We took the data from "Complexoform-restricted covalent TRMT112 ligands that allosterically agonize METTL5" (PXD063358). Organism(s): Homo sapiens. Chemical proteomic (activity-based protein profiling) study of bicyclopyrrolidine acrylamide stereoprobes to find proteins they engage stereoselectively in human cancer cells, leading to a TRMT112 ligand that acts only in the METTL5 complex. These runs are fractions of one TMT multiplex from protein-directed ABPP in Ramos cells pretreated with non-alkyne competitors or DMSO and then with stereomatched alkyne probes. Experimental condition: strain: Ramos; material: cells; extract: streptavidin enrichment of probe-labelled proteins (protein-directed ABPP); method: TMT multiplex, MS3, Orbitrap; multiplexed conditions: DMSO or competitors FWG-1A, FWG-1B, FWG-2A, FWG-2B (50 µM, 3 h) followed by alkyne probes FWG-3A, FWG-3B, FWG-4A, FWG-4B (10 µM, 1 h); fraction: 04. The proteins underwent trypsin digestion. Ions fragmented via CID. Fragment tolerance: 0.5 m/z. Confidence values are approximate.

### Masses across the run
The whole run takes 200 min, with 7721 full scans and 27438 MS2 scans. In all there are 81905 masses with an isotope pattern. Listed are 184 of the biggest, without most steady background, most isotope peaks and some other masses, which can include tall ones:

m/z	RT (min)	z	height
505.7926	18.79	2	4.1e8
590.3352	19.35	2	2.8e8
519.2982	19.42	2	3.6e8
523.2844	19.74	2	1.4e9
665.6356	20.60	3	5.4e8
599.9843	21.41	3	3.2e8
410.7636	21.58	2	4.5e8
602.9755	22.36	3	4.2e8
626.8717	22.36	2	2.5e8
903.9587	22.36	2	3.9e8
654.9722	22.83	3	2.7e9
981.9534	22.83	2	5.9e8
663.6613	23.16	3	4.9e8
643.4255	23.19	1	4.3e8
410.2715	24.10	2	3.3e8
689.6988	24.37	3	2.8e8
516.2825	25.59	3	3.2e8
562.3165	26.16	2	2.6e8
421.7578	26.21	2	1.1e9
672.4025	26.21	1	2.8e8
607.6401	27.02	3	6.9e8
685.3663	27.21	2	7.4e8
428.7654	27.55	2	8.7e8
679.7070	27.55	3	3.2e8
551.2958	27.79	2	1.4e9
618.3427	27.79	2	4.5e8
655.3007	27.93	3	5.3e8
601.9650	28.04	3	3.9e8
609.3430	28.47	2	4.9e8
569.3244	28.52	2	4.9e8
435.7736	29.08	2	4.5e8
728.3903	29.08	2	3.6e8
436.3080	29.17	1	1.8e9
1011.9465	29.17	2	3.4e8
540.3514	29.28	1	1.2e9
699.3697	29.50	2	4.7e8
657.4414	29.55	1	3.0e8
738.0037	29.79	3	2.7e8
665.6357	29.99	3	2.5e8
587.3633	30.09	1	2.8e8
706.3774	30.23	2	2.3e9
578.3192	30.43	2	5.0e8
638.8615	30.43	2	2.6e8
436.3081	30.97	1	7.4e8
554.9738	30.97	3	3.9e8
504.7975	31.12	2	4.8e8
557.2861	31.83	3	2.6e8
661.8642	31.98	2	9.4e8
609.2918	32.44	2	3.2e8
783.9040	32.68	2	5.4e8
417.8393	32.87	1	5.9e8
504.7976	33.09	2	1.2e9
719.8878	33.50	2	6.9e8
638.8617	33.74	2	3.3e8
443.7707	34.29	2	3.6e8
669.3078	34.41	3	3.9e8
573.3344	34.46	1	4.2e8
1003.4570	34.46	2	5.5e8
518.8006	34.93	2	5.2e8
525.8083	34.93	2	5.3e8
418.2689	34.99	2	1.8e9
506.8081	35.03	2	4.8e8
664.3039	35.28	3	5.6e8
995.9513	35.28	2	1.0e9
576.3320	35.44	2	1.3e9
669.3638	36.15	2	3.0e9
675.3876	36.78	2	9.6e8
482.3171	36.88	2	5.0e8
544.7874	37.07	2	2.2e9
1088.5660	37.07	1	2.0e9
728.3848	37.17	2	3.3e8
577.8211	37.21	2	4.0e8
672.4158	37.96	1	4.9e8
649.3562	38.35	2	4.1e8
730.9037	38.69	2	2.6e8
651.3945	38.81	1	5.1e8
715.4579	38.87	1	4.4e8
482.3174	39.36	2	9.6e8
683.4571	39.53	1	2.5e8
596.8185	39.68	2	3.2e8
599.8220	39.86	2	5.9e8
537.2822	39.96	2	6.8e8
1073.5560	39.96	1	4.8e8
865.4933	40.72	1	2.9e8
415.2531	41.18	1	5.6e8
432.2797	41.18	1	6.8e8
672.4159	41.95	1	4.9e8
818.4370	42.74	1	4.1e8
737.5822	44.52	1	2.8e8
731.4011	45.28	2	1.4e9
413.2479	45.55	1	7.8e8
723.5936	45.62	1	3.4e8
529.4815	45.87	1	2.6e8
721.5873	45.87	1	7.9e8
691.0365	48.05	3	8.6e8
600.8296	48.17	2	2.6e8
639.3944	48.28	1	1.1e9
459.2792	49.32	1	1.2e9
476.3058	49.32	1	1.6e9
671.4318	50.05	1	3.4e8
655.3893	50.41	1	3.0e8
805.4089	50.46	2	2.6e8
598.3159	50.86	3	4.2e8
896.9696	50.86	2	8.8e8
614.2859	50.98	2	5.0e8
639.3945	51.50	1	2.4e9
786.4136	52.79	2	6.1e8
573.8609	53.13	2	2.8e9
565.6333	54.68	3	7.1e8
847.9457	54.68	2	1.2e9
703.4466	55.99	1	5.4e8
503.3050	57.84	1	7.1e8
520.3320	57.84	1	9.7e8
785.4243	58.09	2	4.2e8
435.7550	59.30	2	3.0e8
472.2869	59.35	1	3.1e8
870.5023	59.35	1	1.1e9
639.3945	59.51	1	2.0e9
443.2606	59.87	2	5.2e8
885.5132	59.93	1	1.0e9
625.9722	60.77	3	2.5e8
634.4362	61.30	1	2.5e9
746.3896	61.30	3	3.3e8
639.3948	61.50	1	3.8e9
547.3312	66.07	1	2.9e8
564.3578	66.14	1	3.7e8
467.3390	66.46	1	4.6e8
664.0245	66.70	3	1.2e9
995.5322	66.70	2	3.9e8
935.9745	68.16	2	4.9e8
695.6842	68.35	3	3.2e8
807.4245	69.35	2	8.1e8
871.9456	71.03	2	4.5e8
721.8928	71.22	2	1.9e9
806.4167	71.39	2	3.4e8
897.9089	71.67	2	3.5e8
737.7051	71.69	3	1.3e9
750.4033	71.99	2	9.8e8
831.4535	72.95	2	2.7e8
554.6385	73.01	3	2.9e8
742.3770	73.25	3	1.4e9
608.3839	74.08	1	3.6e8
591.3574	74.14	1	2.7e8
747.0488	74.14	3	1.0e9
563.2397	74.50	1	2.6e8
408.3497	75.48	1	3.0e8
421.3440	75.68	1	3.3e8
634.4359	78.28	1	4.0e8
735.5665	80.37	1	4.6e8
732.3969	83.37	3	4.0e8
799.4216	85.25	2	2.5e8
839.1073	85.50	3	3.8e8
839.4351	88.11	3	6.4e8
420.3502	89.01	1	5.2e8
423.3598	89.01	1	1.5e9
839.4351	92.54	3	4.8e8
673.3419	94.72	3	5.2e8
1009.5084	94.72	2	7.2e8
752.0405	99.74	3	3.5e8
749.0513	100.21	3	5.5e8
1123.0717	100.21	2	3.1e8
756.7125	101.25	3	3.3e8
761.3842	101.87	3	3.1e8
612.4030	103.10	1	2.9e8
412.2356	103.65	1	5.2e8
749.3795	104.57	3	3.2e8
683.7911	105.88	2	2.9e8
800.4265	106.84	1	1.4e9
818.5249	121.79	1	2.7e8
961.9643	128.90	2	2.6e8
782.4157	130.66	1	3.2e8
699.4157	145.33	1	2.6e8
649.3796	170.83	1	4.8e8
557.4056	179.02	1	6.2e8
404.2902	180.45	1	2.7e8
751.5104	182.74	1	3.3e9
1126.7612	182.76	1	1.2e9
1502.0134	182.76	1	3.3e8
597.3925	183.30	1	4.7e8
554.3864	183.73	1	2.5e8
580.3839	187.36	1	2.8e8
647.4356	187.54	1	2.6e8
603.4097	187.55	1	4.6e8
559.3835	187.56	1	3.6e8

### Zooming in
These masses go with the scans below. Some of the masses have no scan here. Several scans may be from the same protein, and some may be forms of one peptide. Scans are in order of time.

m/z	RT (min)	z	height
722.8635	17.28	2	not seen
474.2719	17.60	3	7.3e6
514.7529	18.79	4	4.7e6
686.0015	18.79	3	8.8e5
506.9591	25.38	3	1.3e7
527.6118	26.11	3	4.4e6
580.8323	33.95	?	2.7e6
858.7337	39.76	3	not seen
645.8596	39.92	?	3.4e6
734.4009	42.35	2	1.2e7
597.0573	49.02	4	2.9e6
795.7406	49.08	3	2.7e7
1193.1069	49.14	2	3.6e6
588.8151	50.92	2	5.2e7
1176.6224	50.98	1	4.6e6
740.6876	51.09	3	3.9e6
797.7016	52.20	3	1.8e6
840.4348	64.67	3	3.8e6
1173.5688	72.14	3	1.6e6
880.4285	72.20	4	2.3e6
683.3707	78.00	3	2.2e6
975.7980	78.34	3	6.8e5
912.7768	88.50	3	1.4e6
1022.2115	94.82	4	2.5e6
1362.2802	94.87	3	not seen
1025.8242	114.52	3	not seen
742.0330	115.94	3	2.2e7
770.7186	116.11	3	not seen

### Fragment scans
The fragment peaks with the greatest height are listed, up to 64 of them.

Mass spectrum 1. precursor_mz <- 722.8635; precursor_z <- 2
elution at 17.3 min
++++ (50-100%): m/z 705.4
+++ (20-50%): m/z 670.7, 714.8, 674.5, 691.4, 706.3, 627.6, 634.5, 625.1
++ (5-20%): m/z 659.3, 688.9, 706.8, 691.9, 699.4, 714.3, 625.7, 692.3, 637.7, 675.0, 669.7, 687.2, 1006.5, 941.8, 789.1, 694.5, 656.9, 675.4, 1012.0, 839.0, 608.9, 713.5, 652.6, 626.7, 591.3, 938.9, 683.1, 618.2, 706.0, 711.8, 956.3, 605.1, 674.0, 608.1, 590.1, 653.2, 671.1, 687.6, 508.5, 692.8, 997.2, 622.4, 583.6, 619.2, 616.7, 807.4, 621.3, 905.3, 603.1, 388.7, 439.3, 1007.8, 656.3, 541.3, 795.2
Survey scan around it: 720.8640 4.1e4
Interpretation: unknown

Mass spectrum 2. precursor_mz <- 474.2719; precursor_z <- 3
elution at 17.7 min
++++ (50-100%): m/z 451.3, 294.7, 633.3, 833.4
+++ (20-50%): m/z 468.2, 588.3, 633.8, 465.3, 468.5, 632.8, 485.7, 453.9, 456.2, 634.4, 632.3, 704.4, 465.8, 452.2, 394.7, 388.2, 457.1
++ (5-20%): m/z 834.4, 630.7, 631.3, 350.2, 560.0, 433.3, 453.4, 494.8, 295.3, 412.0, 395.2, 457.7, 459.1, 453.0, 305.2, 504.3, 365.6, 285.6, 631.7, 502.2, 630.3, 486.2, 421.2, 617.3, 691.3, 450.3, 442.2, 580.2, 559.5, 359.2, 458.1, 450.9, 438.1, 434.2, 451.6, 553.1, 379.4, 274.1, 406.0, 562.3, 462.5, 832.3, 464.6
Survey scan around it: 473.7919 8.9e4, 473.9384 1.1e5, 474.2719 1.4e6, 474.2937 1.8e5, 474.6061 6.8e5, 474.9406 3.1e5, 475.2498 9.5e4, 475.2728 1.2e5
Interpretation: [TMTpro]-QAEAEHK[TMTpro]
Estimated probability: 99%
Assignments:
294.7  y2^2
359.2  y3^2
394.7  y4^2
433.3  b1
450.3  y5-18^2
451.3  y1
468.2  prec-18^3
485.7  b6^2
494.8  y6^2
504.3  b2
588.3  y2
633.3  b3
704.4  b4
833.4  b5
834.4  b5 M+1

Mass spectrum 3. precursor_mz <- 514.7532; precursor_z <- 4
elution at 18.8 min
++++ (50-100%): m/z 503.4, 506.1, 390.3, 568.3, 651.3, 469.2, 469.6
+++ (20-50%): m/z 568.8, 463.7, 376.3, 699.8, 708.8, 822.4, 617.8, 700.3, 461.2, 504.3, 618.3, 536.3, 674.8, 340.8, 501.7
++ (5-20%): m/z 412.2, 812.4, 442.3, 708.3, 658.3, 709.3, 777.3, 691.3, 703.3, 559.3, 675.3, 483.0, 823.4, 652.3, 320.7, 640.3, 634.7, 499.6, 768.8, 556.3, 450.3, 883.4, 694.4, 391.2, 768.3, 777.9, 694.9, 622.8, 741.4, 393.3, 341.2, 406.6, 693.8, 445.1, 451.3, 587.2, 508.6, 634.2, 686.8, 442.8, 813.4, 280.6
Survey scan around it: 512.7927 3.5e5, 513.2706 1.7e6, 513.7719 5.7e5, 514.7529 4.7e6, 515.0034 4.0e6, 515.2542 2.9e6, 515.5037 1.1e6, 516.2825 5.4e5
Interpretation: [TMTpro]-AC[Carbamidomethyl]DGNVDHAATHITNR
Estimated probability: 99%
Assignments:
320.7  y5^2
376.3  b1
390.3  y3
391.2  y3 M+1
442.3  y8^2
469.6  y13^3
503.4  y4
504.3  y4 M+1
536.3  b2
568.3  y10^2
587.2  b8^2
617.8  y11^2
622.8  b9^2
640.3  y5
651.3  b3
652.3  b3 M+1
658.3  b10^2
674.8  y12^2
699.8  b11-18^2
703.3  y13^2
708.3  b4
708.8  b11^2
741.4  y6
777.3  b12^2
812.4  y7
813.4  y7 M+1
822.4  b5
823.4  b5 M+1
883.4  y8

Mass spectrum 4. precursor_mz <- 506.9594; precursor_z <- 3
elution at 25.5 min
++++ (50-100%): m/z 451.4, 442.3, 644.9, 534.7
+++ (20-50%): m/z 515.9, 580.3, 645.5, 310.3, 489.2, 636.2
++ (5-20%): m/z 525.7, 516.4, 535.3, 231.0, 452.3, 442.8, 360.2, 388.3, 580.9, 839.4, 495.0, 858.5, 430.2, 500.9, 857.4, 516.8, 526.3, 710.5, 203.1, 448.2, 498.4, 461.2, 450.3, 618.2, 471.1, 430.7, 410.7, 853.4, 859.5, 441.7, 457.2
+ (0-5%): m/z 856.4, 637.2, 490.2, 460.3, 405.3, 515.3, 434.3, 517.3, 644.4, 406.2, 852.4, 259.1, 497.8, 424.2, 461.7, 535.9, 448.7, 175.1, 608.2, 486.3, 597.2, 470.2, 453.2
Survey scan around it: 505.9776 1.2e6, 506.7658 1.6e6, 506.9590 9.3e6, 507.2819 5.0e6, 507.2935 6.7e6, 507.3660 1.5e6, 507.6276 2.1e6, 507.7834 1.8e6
Interpretation: TEEEFK[TMTpro]K[TMTpro]
Estimated probability: 99%
Assignments:
203.1  a2
231.0  b2
360.2  b3
434.3  y1-17
442.3  y2^2
451.4  y1
452.3  y1 M+1
489.2  b4
490.2  b4 M+1
515.9  y3^2
525.7  b6-18^2
534.7  b6^2
580.3  y4^2
618.2  b5-18
636.2  b5
637.2  b5 M+1
644.9  y5^2

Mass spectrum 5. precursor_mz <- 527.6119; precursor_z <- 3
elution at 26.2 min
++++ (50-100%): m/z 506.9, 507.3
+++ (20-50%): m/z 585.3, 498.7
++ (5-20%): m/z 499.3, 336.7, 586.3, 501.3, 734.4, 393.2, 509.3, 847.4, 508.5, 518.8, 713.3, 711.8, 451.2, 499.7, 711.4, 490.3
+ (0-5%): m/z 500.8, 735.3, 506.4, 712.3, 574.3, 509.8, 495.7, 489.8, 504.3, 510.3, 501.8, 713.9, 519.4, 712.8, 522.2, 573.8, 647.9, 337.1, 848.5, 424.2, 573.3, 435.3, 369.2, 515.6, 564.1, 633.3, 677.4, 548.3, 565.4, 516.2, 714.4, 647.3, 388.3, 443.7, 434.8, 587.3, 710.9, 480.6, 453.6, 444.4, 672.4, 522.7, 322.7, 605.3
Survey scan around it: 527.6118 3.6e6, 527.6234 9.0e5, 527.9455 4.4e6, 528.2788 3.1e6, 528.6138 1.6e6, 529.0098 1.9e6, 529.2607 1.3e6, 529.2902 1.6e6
Interpretation: SAEFEK[TMTpro]PDPTR
Estimated probability: 99%
Assignments:
435.3  b4
499.3  b6^2
585.3  y5
586.3  y5 M+1

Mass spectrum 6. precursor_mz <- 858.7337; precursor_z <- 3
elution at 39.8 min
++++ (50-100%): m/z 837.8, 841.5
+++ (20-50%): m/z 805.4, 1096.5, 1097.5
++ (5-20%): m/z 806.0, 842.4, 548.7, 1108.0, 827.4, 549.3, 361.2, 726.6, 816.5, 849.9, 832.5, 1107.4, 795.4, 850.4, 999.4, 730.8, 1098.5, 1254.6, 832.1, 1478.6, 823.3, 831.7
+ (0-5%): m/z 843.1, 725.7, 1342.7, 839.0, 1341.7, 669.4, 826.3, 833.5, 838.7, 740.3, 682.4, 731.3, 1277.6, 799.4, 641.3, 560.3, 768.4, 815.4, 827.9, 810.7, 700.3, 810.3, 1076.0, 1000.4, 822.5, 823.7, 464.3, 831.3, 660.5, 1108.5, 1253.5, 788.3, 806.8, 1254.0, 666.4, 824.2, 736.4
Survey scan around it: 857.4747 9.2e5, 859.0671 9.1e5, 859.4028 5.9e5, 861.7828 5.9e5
Interpretation: [TMTpro]-GGLMVSEM[Oxidation]ESHPPSQGPGDGER
Estimated probability: 70%
Alternatives: [TMTpro]-GGLM[Oxidation]VSEMESHPPSQGPGDGER, 20%
The site of the modification is ambiguous.
Assignments under the best match:
361.2  y3
548.7  y11^2
788.3  b12^2
815.4  y8
999.4  y10
1000.4  y10 M+1
1096.5  y11
1097.5  y11 M+1
1108.0  b19^2
1254.6  b9
1341.7  b10
1342.7  b10 M+1
1478.6  b11

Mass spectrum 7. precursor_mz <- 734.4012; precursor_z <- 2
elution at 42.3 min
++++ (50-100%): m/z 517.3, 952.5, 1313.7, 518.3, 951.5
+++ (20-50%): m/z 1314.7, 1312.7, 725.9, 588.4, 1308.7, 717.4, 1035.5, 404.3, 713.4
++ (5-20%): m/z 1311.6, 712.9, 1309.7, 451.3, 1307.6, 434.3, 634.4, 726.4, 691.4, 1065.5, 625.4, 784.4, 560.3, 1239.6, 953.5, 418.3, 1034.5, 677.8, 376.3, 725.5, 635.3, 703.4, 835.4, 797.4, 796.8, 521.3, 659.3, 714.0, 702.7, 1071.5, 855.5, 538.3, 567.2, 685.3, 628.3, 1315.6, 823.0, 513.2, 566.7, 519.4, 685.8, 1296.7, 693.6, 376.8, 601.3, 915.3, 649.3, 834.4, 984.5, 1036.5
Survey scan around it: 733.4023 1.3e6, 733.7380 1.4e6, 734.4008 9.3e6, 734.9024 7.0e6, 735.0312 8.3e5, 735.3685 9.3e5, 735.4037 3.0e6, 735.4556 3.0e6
Interpretation: [TMTpro]-ESLTTDLQTR
Estimated probability: 95%
Assignments:
404.3  y3
434.3  b1
517.3  y4
521.3  b2
634.4  b3
717.4  b4-18
725.5  prec-18^2
834.4  y7
951.5  b6
1034.5  y9

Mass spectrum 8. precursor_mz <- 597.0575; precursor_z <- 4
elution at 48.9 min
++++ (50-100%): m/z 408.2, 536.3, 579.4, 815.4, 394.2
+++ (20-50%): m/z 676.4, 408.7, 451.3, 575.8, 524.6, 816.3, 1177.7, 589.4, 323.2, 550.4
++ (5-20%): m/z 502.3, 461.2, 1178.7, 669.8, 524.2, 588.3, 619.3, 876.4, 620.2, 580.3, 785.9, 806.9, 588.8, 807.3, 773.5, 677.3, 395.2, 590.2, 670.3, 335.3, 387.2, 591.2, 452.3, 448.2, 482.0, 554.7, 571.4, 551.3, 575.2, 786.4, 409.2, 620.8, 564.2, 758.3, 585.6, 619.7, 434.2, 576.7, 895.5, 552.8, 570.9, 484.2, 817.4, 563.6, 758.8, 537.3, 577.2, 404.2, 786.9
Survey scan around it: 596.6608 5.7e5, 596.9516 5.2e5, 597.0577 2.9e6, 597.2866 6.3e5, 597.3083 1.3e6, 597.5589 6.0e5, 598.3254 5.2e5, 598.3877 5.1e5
Interpretation: [TMTpro]-GEGAGPPPPLPPAQPGAEGGGDR
Estimated probability: 90%
Assignments:
387.2  y4-17 or b6^2
404.2  y4
408.2  y9^2
461.2  y5
619.3  b4
676.4  b5
677.3  b5 M+1
758.3  y16^2
773.5  b6
785.9  b14^2
806.9  y17^2
815.4  y9
816.3  y9 M+1
1177.7  b10
1178.7  b10 M+1

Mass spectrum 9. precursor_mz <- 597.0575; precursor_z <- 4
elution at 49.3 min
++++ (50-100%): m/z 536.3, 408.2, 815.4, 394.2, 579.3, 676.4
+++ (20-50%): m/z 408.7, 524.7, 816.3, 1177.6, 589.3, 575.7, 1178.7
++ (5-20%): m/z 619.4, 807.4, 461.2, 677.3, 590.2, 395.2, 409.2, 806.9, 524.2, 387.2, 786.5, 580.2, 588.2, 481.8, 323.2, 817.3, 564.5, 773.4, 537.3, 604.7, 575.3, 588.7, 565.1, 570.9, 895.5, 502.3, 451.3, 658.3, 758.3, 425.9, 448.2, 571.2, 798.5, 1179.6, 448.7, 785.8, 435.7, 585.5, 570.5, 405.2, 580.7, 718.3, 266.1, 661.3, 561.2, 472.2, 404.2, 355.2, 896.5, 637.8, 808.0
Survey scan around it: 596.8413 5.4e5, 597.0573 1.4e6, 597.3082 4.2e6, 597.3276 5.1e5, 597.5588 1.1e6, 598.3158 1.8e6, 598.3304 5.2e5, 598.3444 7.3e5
The same precursor as scan 8 and at about the same time. The peaks in common include scan 8's b6, b10, b14^2, y4, y5, y9, y9^2 and y16^2.
Interpretation: [TMTpro]-GEGAGPPPPLPPAQPGAEGGGDR
Estimated probability: 99%
Assignments:
387.2  y4-17 or b6^2
404.2  y4
408.2  y9^2
461.2  y5
472.2  y10^2
604.7  y13^2
619.4  b4
637.8  b11^2
658.3  b5-18
676.4  b5
677.3  b5 M+1
718.3  y8
758.3  y16^2
773.4  b6
785.8  b14^2
807.4  y17^2
815.4  y9
816.3  y9 M+1
1177.6  b10
1178.7  b10 M+1

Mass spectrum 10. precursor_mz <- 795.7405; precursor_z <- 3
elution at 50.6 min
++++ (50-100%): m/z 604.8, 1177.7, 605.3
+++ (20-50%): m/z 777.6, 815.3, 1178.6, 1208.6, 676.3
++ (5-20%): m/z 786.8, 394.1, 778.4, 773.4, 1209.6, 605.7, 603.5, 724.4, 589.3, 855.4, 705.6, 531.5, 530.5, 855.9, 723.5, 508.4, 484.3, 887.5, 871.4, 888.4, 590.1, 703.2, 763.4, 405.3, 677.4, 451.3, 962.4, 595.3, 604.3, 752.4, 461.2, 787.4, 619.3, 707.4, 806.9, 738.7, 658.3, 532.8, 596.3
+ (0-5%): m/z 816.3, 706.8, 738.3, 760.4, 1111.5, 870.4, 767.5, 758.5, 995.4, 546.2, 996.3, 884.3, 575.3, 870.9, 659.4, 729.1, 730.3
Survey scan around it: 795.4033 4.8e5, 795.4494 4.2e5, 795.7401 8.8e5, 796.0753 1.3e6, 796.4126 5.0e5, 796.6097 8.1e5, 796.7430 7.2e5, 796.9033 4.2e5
The same neutral mass as scan 8, at another charge, but 2 min later. Recurring here: that scan's b4, b5, b6, b10, y5, y9, y16^2 and y17^2.
Interpretation: [TMTpro]-GEGAGPPPPLPPAQPGAEGGGDR
Estimated probability: 90%
Assignments:
461.2  y5
484.3  b8^2
604.8  y13^2
619.3  b4
658.3  b5-18
676.3  b5
758.5  y16^2
773.4  b6
806.9  y17^2
815.3  y9
816.3  y9 M+1
855.4  y18^2
870.4  b7
1111.5  y12
1177.7  b10
1178.6  b10 M+1
1208.6  y13
1209.6  y13 M+1

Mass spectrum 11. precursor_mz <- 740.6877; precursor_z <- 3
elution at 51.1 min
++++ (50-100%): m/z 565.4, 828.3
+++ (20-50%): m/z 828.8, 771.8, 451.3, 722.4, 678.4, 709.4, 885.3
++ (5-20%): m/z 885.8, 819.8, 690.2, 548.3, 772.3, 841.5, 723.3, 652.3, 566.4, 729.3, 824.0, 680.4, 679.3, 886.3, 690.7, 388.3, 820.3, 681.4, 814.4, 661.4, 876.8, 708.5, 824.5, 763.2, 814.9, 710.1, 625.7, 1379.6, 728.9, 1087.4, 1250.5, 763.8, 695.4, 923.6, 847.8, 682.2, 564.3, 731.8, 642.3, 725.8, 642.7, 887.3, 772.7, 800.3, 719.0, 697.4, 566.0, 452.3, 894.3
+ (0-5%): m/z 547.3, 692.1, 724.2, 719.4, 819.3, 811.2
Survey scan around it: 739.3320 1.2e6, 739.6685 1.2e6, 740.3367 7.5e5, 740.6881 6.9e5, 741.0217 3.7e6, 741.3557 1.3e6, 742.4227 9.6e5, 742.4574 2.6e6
Interpretation: NYHSGNDVEAYEYLNK[TMTpro]
Estimated probability: 90%
Assignments:
451.3  y1
452.3  y1 M+1
547.3  y2-18
548.3  y2-17
565.4  y2
625.7  b11^2
661.4  y3-17
678.4  y3
679.3  y3 M+1
690.2  b12^2
771.8  b13^2
819.8  b14-17^2 or b14-18^2
824.5  y4-17
828.3  b14^2
841.5  y4
876.8  b15-17^2 or b15-18^2
885.3  b15^2
1087.4  b10
1250.5  b11
1379.6  b12

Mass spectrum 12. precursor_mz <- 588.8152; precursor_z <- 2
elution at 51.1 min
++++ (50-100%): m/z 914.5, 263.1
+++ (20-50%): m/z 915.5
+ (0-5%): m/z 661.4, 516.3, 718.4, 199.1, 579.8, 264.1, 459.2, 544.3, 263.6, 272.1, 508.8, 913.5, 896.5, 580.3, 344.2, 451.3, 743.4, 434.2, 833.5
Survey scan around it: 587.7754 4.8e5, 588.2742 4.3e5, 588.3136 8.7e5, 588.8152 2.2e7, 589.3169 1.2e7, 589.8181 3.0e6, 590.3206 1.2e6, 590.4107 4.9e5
Interpretation: [TMTpro]-QDLGPVPM[Oxidation]
Estimated probability: 90%
Assignments:
263.1  y2
344.2  y3-18
459.2  y4
516.3  y5
579.8  prec-18^2
661.4  b3
718.4  b4
896.5  b6-18
914.5  b6
915.5  b6 M+1

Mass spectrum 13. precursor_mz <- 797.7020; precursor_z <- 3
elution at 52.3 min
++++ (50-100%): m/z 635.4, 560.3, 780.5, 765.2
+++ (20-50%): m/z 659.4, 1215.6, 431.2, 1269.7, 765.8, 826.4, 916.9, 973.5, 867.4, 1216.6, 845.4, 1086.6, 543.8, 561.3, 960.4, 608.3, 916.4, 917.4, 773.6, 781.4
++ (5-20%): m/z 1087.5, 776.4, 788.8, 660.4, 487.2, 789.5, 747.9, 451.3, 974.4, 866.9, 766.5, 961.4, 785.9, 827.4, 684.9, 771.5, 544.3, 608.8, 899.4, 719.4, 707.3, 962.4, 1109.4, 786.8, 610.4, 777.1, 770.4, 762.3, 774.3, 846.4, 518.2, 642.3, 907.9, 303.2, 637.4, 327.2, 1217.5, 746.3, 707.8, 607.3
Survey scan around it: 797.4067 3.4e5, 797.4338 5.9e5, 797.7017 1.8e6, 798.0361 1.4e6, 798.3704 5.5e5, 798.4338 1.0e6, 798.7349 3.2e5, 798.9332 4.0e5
Interpretation: [TMTpro]-ASM[Oxidation]SEFLESEDGEVEQQR
Estimated probability: 99%
Assignments:
303.2  y2
431.2  y3
560.3  y4
561.3  y4 M+1
610.4  b3
642.3  y5-17
659.4  y5
660.4  y5 M+1
770.4  y6-18
826.4  b5
827.4  b5 M+1
845.4  y7
846.4  y7 M+1
867.4  b13^2
916.9  b14^2
960.4  y8
961.4  y8 M+1
973.5  b6
974.4  b6 M+1
1086.6  b7
1087.5  b7 M+1
1215.6  b8
1216.6  b8 M+1

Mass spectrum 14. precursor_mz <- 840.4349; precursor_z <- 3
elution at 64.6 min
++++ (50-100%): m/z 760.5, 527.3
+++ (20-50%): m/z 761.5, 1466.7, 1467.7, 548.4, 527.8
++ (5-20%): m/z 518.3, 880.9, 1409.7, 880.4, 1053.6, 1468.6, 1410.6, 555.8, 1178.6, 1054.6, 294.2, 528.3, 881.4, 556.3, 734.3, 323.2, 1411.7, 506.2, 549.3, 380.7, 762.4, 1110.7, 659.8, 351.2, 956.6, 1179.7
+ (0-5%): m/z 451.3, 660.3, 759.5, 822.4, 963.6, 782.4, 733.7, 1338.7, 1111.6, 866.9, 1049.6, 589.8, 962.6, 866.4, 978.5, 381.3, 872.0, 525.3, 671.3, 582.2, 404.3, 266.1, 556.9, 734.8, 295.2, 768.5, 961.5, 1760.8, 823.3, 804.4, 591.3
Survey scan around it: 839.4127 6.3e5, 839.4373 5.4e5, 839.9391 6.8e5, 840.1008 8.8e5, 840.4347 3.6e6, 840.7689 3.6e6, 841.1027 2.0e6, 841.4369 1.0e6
Interpretation: [TMTpro]-VTDTQEAEC[Carbamidomethyl]AGPPVPDPK[TMTpro]
Estimated probability: 99%
Assignments:
380.7  y4^2
404.3  b1
451.3  y1
518.3  y7-18^2
527.3  y7^2
548.4  y2
549.3  y2 M+1
555.8  y8^2
591.3  y9^2
671.3  y10^2
733.7  b11^2
760.5  y4
761.5  y4 M+1
782.4  b12^2
880.9  b14^2
956.6  y6
961.5  b6-17
978.5  b6
1049.6  b7
1053.6  y7
1054.6  y7 M+1
1110.7  y8
1111.6  y8 M+1
1178.6  b8
1179.7  b8 M+1
1338.7  b9
1409.7  b10
1410.6  b10 M+1
1466.7  b11
1467.7  b11 M+1

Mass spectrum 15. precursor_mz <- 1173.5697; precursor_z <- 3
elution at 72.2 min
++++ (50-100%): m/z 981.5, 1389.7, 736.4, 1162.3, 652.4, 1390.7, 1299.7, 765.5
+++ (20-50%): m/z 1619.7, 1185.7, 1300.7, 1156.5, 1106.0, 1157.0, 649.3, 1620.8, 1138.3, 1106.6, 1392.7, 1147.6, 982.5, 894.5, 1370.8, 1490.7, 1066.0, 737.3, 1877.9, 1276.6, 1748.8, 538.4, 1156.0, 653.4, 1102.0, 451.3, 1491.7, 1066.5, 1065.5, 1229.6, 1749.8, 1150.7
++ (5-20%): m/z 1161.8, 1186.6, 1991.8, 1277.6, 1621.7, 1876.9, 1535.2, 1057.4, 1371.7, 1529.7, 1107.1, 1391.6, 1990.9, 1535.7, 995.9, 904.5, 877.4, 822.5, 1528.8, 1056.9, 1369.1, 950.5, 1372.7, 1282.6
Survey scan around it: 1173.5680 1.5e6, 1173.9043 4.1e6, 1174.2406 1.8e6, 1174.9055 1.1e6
Interpretation: [TMTpro]-GESASPANEEITEEQNGTANGFSEINSK[TMTpro]
Estimated probability: 99%
Assignments:
451.3  y1
538.4  y2
649.3  b4
652.4  y3
653.4  y3 M+1
736.4  b5
737.3  b5 M+1
765.5  y4
894.5  y5
904.5  b7
950.5  y15^2
981.5  y6
982.5  y6 M+1
995.9  b16^2
1065.5  y17^2
1066.5  b18-18^2 or b18-17^2
1102.0  b19-18^2 or b19-17^2
1147.6  b9
1185.7  y8
1276.6  b10
1277.6  b10 M+1
1282.6  y9-17
1299.7  y9
1300.7  y9 M+1
1370.8  y10
1389.7  b11
1390.7  b11 M+1
1392.7  y23^2
1490.7  b12
1491.7  b12 M+1
1528.8  y12
1529.7  y12 M+1
1535.2  b27^2
1619.7  b13
1620.8  b13 M+1
1748.8  b14
1749.8  b14 M+1
1876.9  b15
1990.9  b16
1991.8  b16 M+1

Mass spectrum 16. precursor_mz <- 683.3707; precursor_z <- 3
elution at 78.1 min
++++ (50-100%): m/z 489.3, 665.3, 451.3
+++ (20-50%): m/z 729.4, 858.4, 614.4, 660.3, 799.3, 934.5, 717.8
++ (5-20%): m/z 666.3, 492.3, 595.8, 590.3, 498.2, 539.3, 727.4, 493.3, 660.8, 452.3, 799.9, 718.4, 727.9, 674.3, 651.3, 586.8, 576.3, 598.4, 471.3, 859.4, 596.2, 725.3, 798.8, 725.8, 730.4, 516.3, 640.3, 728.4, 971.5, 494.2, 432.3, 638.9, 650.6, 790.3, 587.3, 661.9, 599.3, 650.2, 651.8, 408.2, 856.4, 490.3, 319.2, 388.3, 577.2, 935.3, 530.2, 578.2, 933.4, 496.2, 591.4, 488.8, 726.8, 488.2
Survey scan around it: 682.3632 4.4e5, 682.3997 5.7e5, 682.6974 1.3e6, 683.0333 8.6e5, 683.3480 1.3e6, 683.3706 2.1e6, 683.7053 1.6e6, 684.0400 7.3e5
Interpretation: TDK[TMTpro]LDEALEDYK[TMTpro]
Estimated probability: 99%
Assignments:
451.3  y1
452.3  y1 M+1
539.3  b7^2
586.8  y7^2 or b8-18^2
595.8  b8^2
614.4  y2
660.3  b9^2
717.8  b10^2
729.4  y3
730.4  y3 M+1
799.3  b11^2
858.4  y4
859.4  y4 M+1
971.5  y5

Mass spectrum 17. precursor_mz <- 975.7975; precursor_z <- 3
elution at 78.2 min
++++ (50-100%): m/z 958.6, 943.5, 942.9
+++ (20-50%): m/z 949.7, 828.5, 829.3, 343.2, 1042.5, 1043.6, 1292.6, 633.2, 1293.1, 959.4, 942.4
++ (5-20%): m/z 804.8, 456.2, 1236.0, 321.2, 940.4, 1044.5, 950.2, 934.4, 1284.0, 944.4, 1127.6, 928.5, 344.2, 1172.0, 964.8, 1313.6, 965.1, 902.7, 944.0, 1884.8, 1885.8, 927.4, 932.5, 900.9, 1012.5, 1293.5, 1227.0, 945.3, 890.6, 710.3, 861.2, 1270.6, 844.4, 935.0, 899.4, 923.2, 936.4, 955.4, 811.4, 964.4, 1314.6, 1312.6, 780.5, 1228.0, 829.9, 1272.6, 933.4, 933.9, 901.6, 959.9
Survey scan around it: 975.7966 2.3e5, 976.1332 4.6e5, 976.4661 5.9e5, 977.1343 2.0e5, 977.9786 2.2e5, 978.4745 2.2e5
Interpretation: [TMTpro]-EFNGM[Oxidation]INGETNENIDVNEELPAR
Estimated probability: 90%
Assignments:
343.2  y3
456.2  y4
811.4  y7-17
828.5  y7
899.4  b5
900.9  y16^2
927.4  y8
942.9  b14^2
1012.5  b6
1042.5  y9
1236.0  b19^2
1292.6  b20^2
1312.6  b9

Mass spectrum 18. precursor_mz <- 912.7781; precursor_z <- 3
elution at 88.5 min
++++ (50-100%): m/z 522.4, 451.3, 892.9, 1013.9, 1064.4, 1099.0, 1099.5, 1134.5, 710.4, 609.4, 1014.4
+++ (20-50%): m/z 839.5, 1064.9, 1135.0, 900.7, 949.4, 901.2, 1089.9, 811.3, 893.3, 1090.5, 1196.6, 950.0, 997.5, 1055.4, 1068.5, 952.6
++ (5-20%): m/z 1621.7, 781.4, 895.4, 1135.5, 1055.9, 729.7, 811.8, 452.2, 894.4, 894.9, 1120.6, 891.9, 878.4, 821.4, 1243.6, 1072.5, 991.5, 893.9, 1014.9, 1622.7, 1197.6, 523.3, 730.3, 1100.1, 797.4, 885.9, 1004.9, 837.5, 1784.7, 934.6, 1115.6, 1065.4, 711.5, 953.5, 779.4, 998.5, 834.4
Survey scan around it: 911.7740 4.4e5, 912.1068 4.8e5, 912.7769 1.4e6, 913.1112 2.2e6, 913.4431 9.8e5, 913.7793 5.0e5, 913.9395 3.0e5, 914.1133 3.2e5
Interpretation: [TMTpro]-AEEFSEAQDM[Oxidation]YYLETSAK[TMTpro]
Estimated probability: 99%
Assignments:
451.3  y1
452.2  y1 M+1
522.4  y2
523.3  y2 M+1
609.4  y3
710.4  y4
711.5  y4 M+1
729.7  b10^2
781.4  b4
811.3  b11^2
821.4  y5-18
839.5  y5
892.9  b12^2
934.6  y6-18
949.4  b13^2
952.6  y6
953.5  y6 M+1
997.5  b6
998.5  b6 M+1
1004.9  b14-18^2
1013.9  b14^2
1055.4  b15-18^2
1064.4  b15^2
1068.5  b7
1099.0  b16-18^2
1115.6  y7
1134.5  b17-18^2
1196.6  b8
1197.6  b8 M+1
1621.7  b11
1622.7  b11 M+1
1784.7  b12

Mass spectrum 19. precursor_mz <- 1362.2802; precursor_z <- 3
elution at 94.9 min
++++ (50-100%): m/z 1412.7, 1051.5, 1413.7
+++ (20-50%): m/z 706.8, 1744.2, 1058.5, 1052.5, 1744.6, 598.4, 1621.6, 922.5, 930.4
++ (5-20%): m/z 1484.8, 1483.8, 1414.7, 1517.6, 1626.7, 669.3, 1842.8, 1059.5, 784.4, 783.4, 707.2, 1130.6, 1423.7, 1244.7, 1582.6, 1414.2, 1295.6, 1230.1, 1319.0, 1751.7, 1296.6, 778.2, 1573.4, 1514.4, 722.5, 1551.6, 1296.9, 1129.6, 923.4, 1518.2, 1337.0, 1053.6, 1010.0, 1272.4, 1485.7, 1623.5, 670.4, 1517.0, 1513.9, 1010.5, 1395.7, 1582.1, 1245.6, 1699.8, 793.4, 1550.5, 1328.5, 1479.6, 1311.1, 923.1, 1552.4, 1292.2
Interpretation: [TMTpro]-GVNFAEEPM[Oxidation]QSDSEDGEEEEAAPADAGAFNAPVINR isolated at M+1
Estimated probability: 85%
Alternatives: something unlisted, 15%
Assignments:
598.4  y5
669.3  y6
670.4  y6 M+1
706.8  y14^2
722.5  b4
783.4  y7
793.4  b5
922.5  b6
930.4  y8
1051.5  b7
1052.5  b7 M+1
1058.5  y10
1059.5  y10 M+1
1129.6  y11
1130.6  b8-18
1230.1  y24^2
1244.7  y12
1245.6  y12 M+1
1292.2  b21-18^2
1295.6  b9
1296.6  b9 M+1
1412.7  y14
1413.7  y14 M+1
1423.7  b10
1483.8  y15
1484.8  y15 M+1
1517.6  y29^2
1582.1  y30^2
1744.2  b31^2

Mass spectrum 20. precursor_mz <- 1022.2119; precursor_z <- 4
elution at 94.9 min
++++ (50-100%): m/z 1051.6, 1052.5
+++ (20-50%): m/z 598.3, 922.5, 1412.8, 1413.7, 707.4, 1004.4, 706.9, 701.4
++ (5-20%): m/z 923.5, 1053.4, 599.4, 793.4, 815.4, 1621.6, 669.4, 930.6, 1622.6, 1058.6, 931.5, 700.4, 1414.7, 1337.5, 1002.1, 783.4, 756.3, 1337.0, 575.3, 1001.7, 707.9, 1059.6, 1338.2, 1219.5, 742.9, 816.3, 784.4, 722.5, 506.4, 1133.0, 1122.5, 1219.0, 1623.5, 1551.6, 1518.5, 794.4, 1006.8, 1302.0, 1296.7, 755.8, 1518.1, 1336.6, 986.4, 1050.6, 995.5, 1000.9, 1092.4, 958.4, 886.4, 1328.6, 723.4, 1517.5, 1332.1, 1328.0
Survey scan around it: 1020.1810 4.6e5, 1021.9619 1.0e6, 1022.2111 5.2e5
Interpretation: [TMTpro]-GVNFAEEPM[Oxidation]QSDSEDGEEEEAAPADAGAFNAPVINR isolated at M+2
Estimated probability: 75%
Alternatives: [TMTpro]-GVNFAEEPM[Oxidation]QSDSEDGEEEEAAPADAGAFN[Deamidated]APVINR isolated at M+1, 10%; something unlisted, 15%
A deamidated peptide is hard to tell from a heavier isotope of the unmodified one.
Assignments under the best match:
575.3  b3
598.3  y5
599.4  y5 M+1
669.4  y6
706.9  y14^2
722.5  b4
783.4  y7
793.4  b5
794.4  b5 M+1
922.5  b6
923.5  b6 M+1
930.6  y8
1051.6  b7
1052.5  b7 M+1
1058.6  y10
1059.6  y10 M+1
1122.5  y22^2
1337.0  b22^2
1412.8  y14
1413.7  y14 M+1

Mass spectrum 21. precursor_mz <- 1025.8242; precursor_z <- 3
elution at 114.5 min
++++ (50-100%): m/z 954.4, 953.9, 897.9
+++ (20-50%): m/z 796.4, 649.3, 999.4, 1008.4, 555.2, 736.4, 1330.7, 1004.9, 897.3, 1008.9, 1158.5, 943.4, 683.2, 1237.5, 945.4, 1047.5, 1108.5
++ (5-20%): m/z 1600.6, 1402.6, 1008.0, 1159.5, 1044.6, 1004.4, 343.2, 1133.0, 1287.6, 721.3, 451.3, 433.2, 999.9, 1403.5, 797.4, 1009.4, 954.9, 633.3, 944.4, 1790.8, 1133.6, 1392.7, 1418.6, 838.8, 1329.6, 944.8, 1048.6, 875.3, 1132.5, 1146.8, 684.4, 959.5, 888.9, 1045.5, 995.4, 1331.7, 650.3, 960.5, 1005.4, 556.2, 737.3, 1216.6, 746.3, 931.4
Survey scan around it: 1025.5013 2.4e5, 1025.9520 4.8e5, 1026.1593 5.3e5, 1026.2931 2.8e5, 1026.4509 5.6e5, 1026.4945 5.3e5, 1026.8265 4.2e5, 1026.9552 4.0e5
Interpretation: [TMTpro]-TGC[Carbamidomethyl]IPDVQADEDALAQQFEQPDPAR
Estimated probability: 90%
Assignments:
343.2  y3
555.2  y5
556.2  y5 M+1
683.2  y6
684.4  y6 M+1
736.4  b4
737.3  b4 M+1
838.8  b13^2
931.4  b15^2 or b6-17
959.5  y8
995.4  b16^2
1047.5  b7
1048.6  b7 M+1
1133.0  b18^2
1158.5  b8-17
1159.5  b8-17 M+1

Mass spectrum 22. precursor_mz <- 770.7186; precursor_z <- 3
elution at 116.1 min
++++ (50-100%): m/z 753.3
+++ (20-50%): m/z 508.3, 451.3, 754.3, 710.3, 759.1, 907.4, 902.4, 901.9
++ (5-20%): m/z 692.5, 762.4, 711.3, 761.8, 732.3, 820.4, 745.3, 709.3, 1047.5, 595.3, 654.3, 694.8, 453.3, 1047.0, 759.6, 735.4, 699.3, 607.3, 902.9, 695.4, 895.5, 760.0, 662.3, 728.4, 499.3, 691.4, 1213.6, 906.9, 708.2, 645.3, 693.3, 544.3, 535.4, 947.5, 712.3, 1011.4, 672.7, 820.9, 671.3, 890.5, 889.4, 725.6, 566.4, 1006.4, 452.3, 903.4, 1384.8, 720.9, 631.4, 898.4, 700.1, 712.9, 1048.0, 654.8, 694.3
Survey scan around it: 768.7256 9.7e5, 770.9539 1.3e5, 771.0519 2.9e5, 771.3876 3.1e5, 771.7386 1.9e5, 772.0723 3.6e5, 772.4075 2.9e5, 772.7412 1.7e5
Interpretation: VAGTGEGGLEEMVEELNSGK[TMTpro]
Estimated probability: 90%
Assignments:
451.3  y1
452.3  y1 M+1
508.3  y2
544.3  a7
566.4  b12^2
595.3  y3
671.3  b14-18^2
691.4  y4-18
692.5  y4-17
693.3  y4-17 M+1
709.3  y4
745.3  b15^2
889.4  y14-18^2
898.4  y14^2
902.4  b18^2

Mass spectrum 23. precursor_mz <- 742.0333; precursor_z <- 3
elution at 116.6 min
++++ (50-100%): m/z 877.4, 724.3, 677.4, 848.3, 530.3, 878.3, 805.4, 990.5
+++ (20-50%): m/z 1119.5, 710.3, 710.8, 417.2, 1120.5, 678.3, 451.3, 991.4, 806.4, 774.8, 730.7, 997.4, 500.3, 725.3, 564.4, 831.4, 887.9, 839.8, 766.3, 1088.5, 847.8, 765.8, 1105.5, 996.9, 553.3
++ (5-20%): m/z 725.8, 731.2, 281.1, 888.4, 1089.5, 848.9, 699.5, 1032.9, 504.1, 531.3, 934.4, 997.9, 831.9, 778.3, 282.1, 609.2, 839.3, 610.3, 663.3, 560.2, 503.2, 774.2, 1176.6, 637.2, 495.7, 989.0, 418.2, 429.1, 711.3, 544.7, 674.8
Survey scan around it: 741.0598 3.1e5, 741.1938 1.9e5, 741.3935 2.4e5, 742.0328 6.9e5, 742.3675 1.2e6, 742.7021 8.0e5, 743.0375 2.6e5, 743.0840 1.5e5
Interpretation: none found

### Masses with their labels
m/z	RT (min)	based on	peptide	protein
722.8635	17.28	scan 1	unassigned	-
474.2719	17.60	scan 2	[TMTpro]-QAEAEHK[TMTpro]	COMTD1
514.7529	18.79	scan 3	[TMTpro]-AC[Carbamidomethyl]DGNVDHAATHITNR	NUB1
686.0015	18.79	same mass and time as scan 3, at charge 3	[TMTpro]-AC[Carbamidomethyl]DGNVDHAATHITNR	NUB1
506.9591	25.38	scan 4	TEEEFK[TMTpro]K[TMTpro]	PDIA3 (or a close relative)
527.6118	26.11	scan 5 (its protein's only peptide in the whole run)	SAEFEK[TMTpro]PDPTR	ZCCHC17 (rests on one peptide)
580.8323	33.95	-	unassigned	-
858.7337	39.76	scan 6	[TMTpro]-GGLMVSEM[Oxidation]ESHPPSQGPGDGER (site uncertain)	PRPF40A
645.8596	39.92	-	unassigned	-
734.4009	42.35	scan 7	[TMTpro]-ESLTTDLQTR	SUZ12
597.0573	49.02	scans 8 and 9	[TMTpro]-GEGAGPPPPLPPAQPGAEGGGDR	ATAD3A (or a close relative)
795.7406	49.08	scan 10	[TMTpro]-GEGAGPPPPLPPAQPGAEGGGDR	ATAD3A (or a close relative)
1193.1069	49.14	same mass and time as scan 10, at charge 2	[TMTpro]-GEGAGPPPPLPPAQPGAEGGGDR	ATAD3A (or a close relative)
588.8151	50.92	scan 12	[TMTpro]-QDLGPVPM[Oxidation]	CD74
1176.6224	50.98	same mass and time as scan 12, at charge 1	[TMTpro]-QDLGPVPM[Oxidation]	CD74
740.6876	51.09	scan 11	NYHSGNDVEAYEYLNK[TMTpro]	NUB1
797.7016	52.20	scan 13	[TMTpro]-ASM[Oxidation]SEFLESEDGEVEQQR	SUZ12
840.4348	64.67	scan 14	[TMTpro]-VTDTQEAEC[Carbamidomethyl]AGPPVPDPK[TMTpro]	TTC1
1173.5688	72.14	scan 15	[TMTpro]-GESASPANEEITEEQNGTANGFSEINSK[TMTpro]	SUZ12
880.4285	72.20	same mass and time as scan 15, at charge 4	[TMTpro]-GESASPANEEITEEQNGTANGFSEINSK[TMTpro]	SUZ12
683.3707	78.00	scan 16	TDK[TMTpro]LDEALEDYK[TMTpro]	TTC1
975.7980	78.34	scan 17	[TMTpro]-EFNGM[Oxidation]INGETNENIDVNEELPAR	SUZ12
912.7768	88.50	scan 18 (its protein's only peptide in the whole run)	[TMTpro]-AEEFSEAQDM[Oxidation]YYLETSAK[TMTpro]	RAB30 (rests on one peptide)
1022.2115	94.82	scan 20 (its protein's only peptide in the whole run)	[TMTpro]-GVNFAEEPM[Oxidation]QSDSEDGEEEEAAPADAGAFNAPVINR isolated at M+2 (uncertain)	PRKAR2B (rests on one peptide)
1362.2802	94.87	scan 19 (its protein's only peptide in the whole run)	[TMTpro]-GVNFAEEPM[Oxidation]QSDSEDGEEEEAAPADAGAFNAPVINR isolated at M+1	PRKAR2B (rests on one peptide)
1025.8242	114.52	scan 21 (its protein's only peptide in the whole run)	[TMTpro]-TGC[Carbamidomethyl]IPDVQADEDALAQQFEQPDPAR	ANKLE1 (rests on one peptide)
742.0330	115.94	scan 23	unassigned	-
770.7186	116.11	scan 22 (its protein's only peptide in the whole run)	VAGTGEGGLEEMVEELNSGK[TMTpro]	DBNL (rests on one peptide)

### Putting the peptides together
- Scans 3 and 11: 2 peptides of NEDD8 ultimate buster 1 (NUB1, Q9Y5A7). These scans cover residues 350-365 and 399-414 of its 615 residues.
- Scans 7, 13, 15 and 17: 4 peptides of Polycomb protein SUZ12 (SUZ12, Q15022). These scans cover residues 261-283, 404-413, 538-555 and 691-718 of its 739 residues.
- Scans 14 and 16: 2 peptides of Tetratricopeptide repeat protein 1 (TTC1, Q99614). These scans cover residues 20-37 and 202-213 of its 292 residues.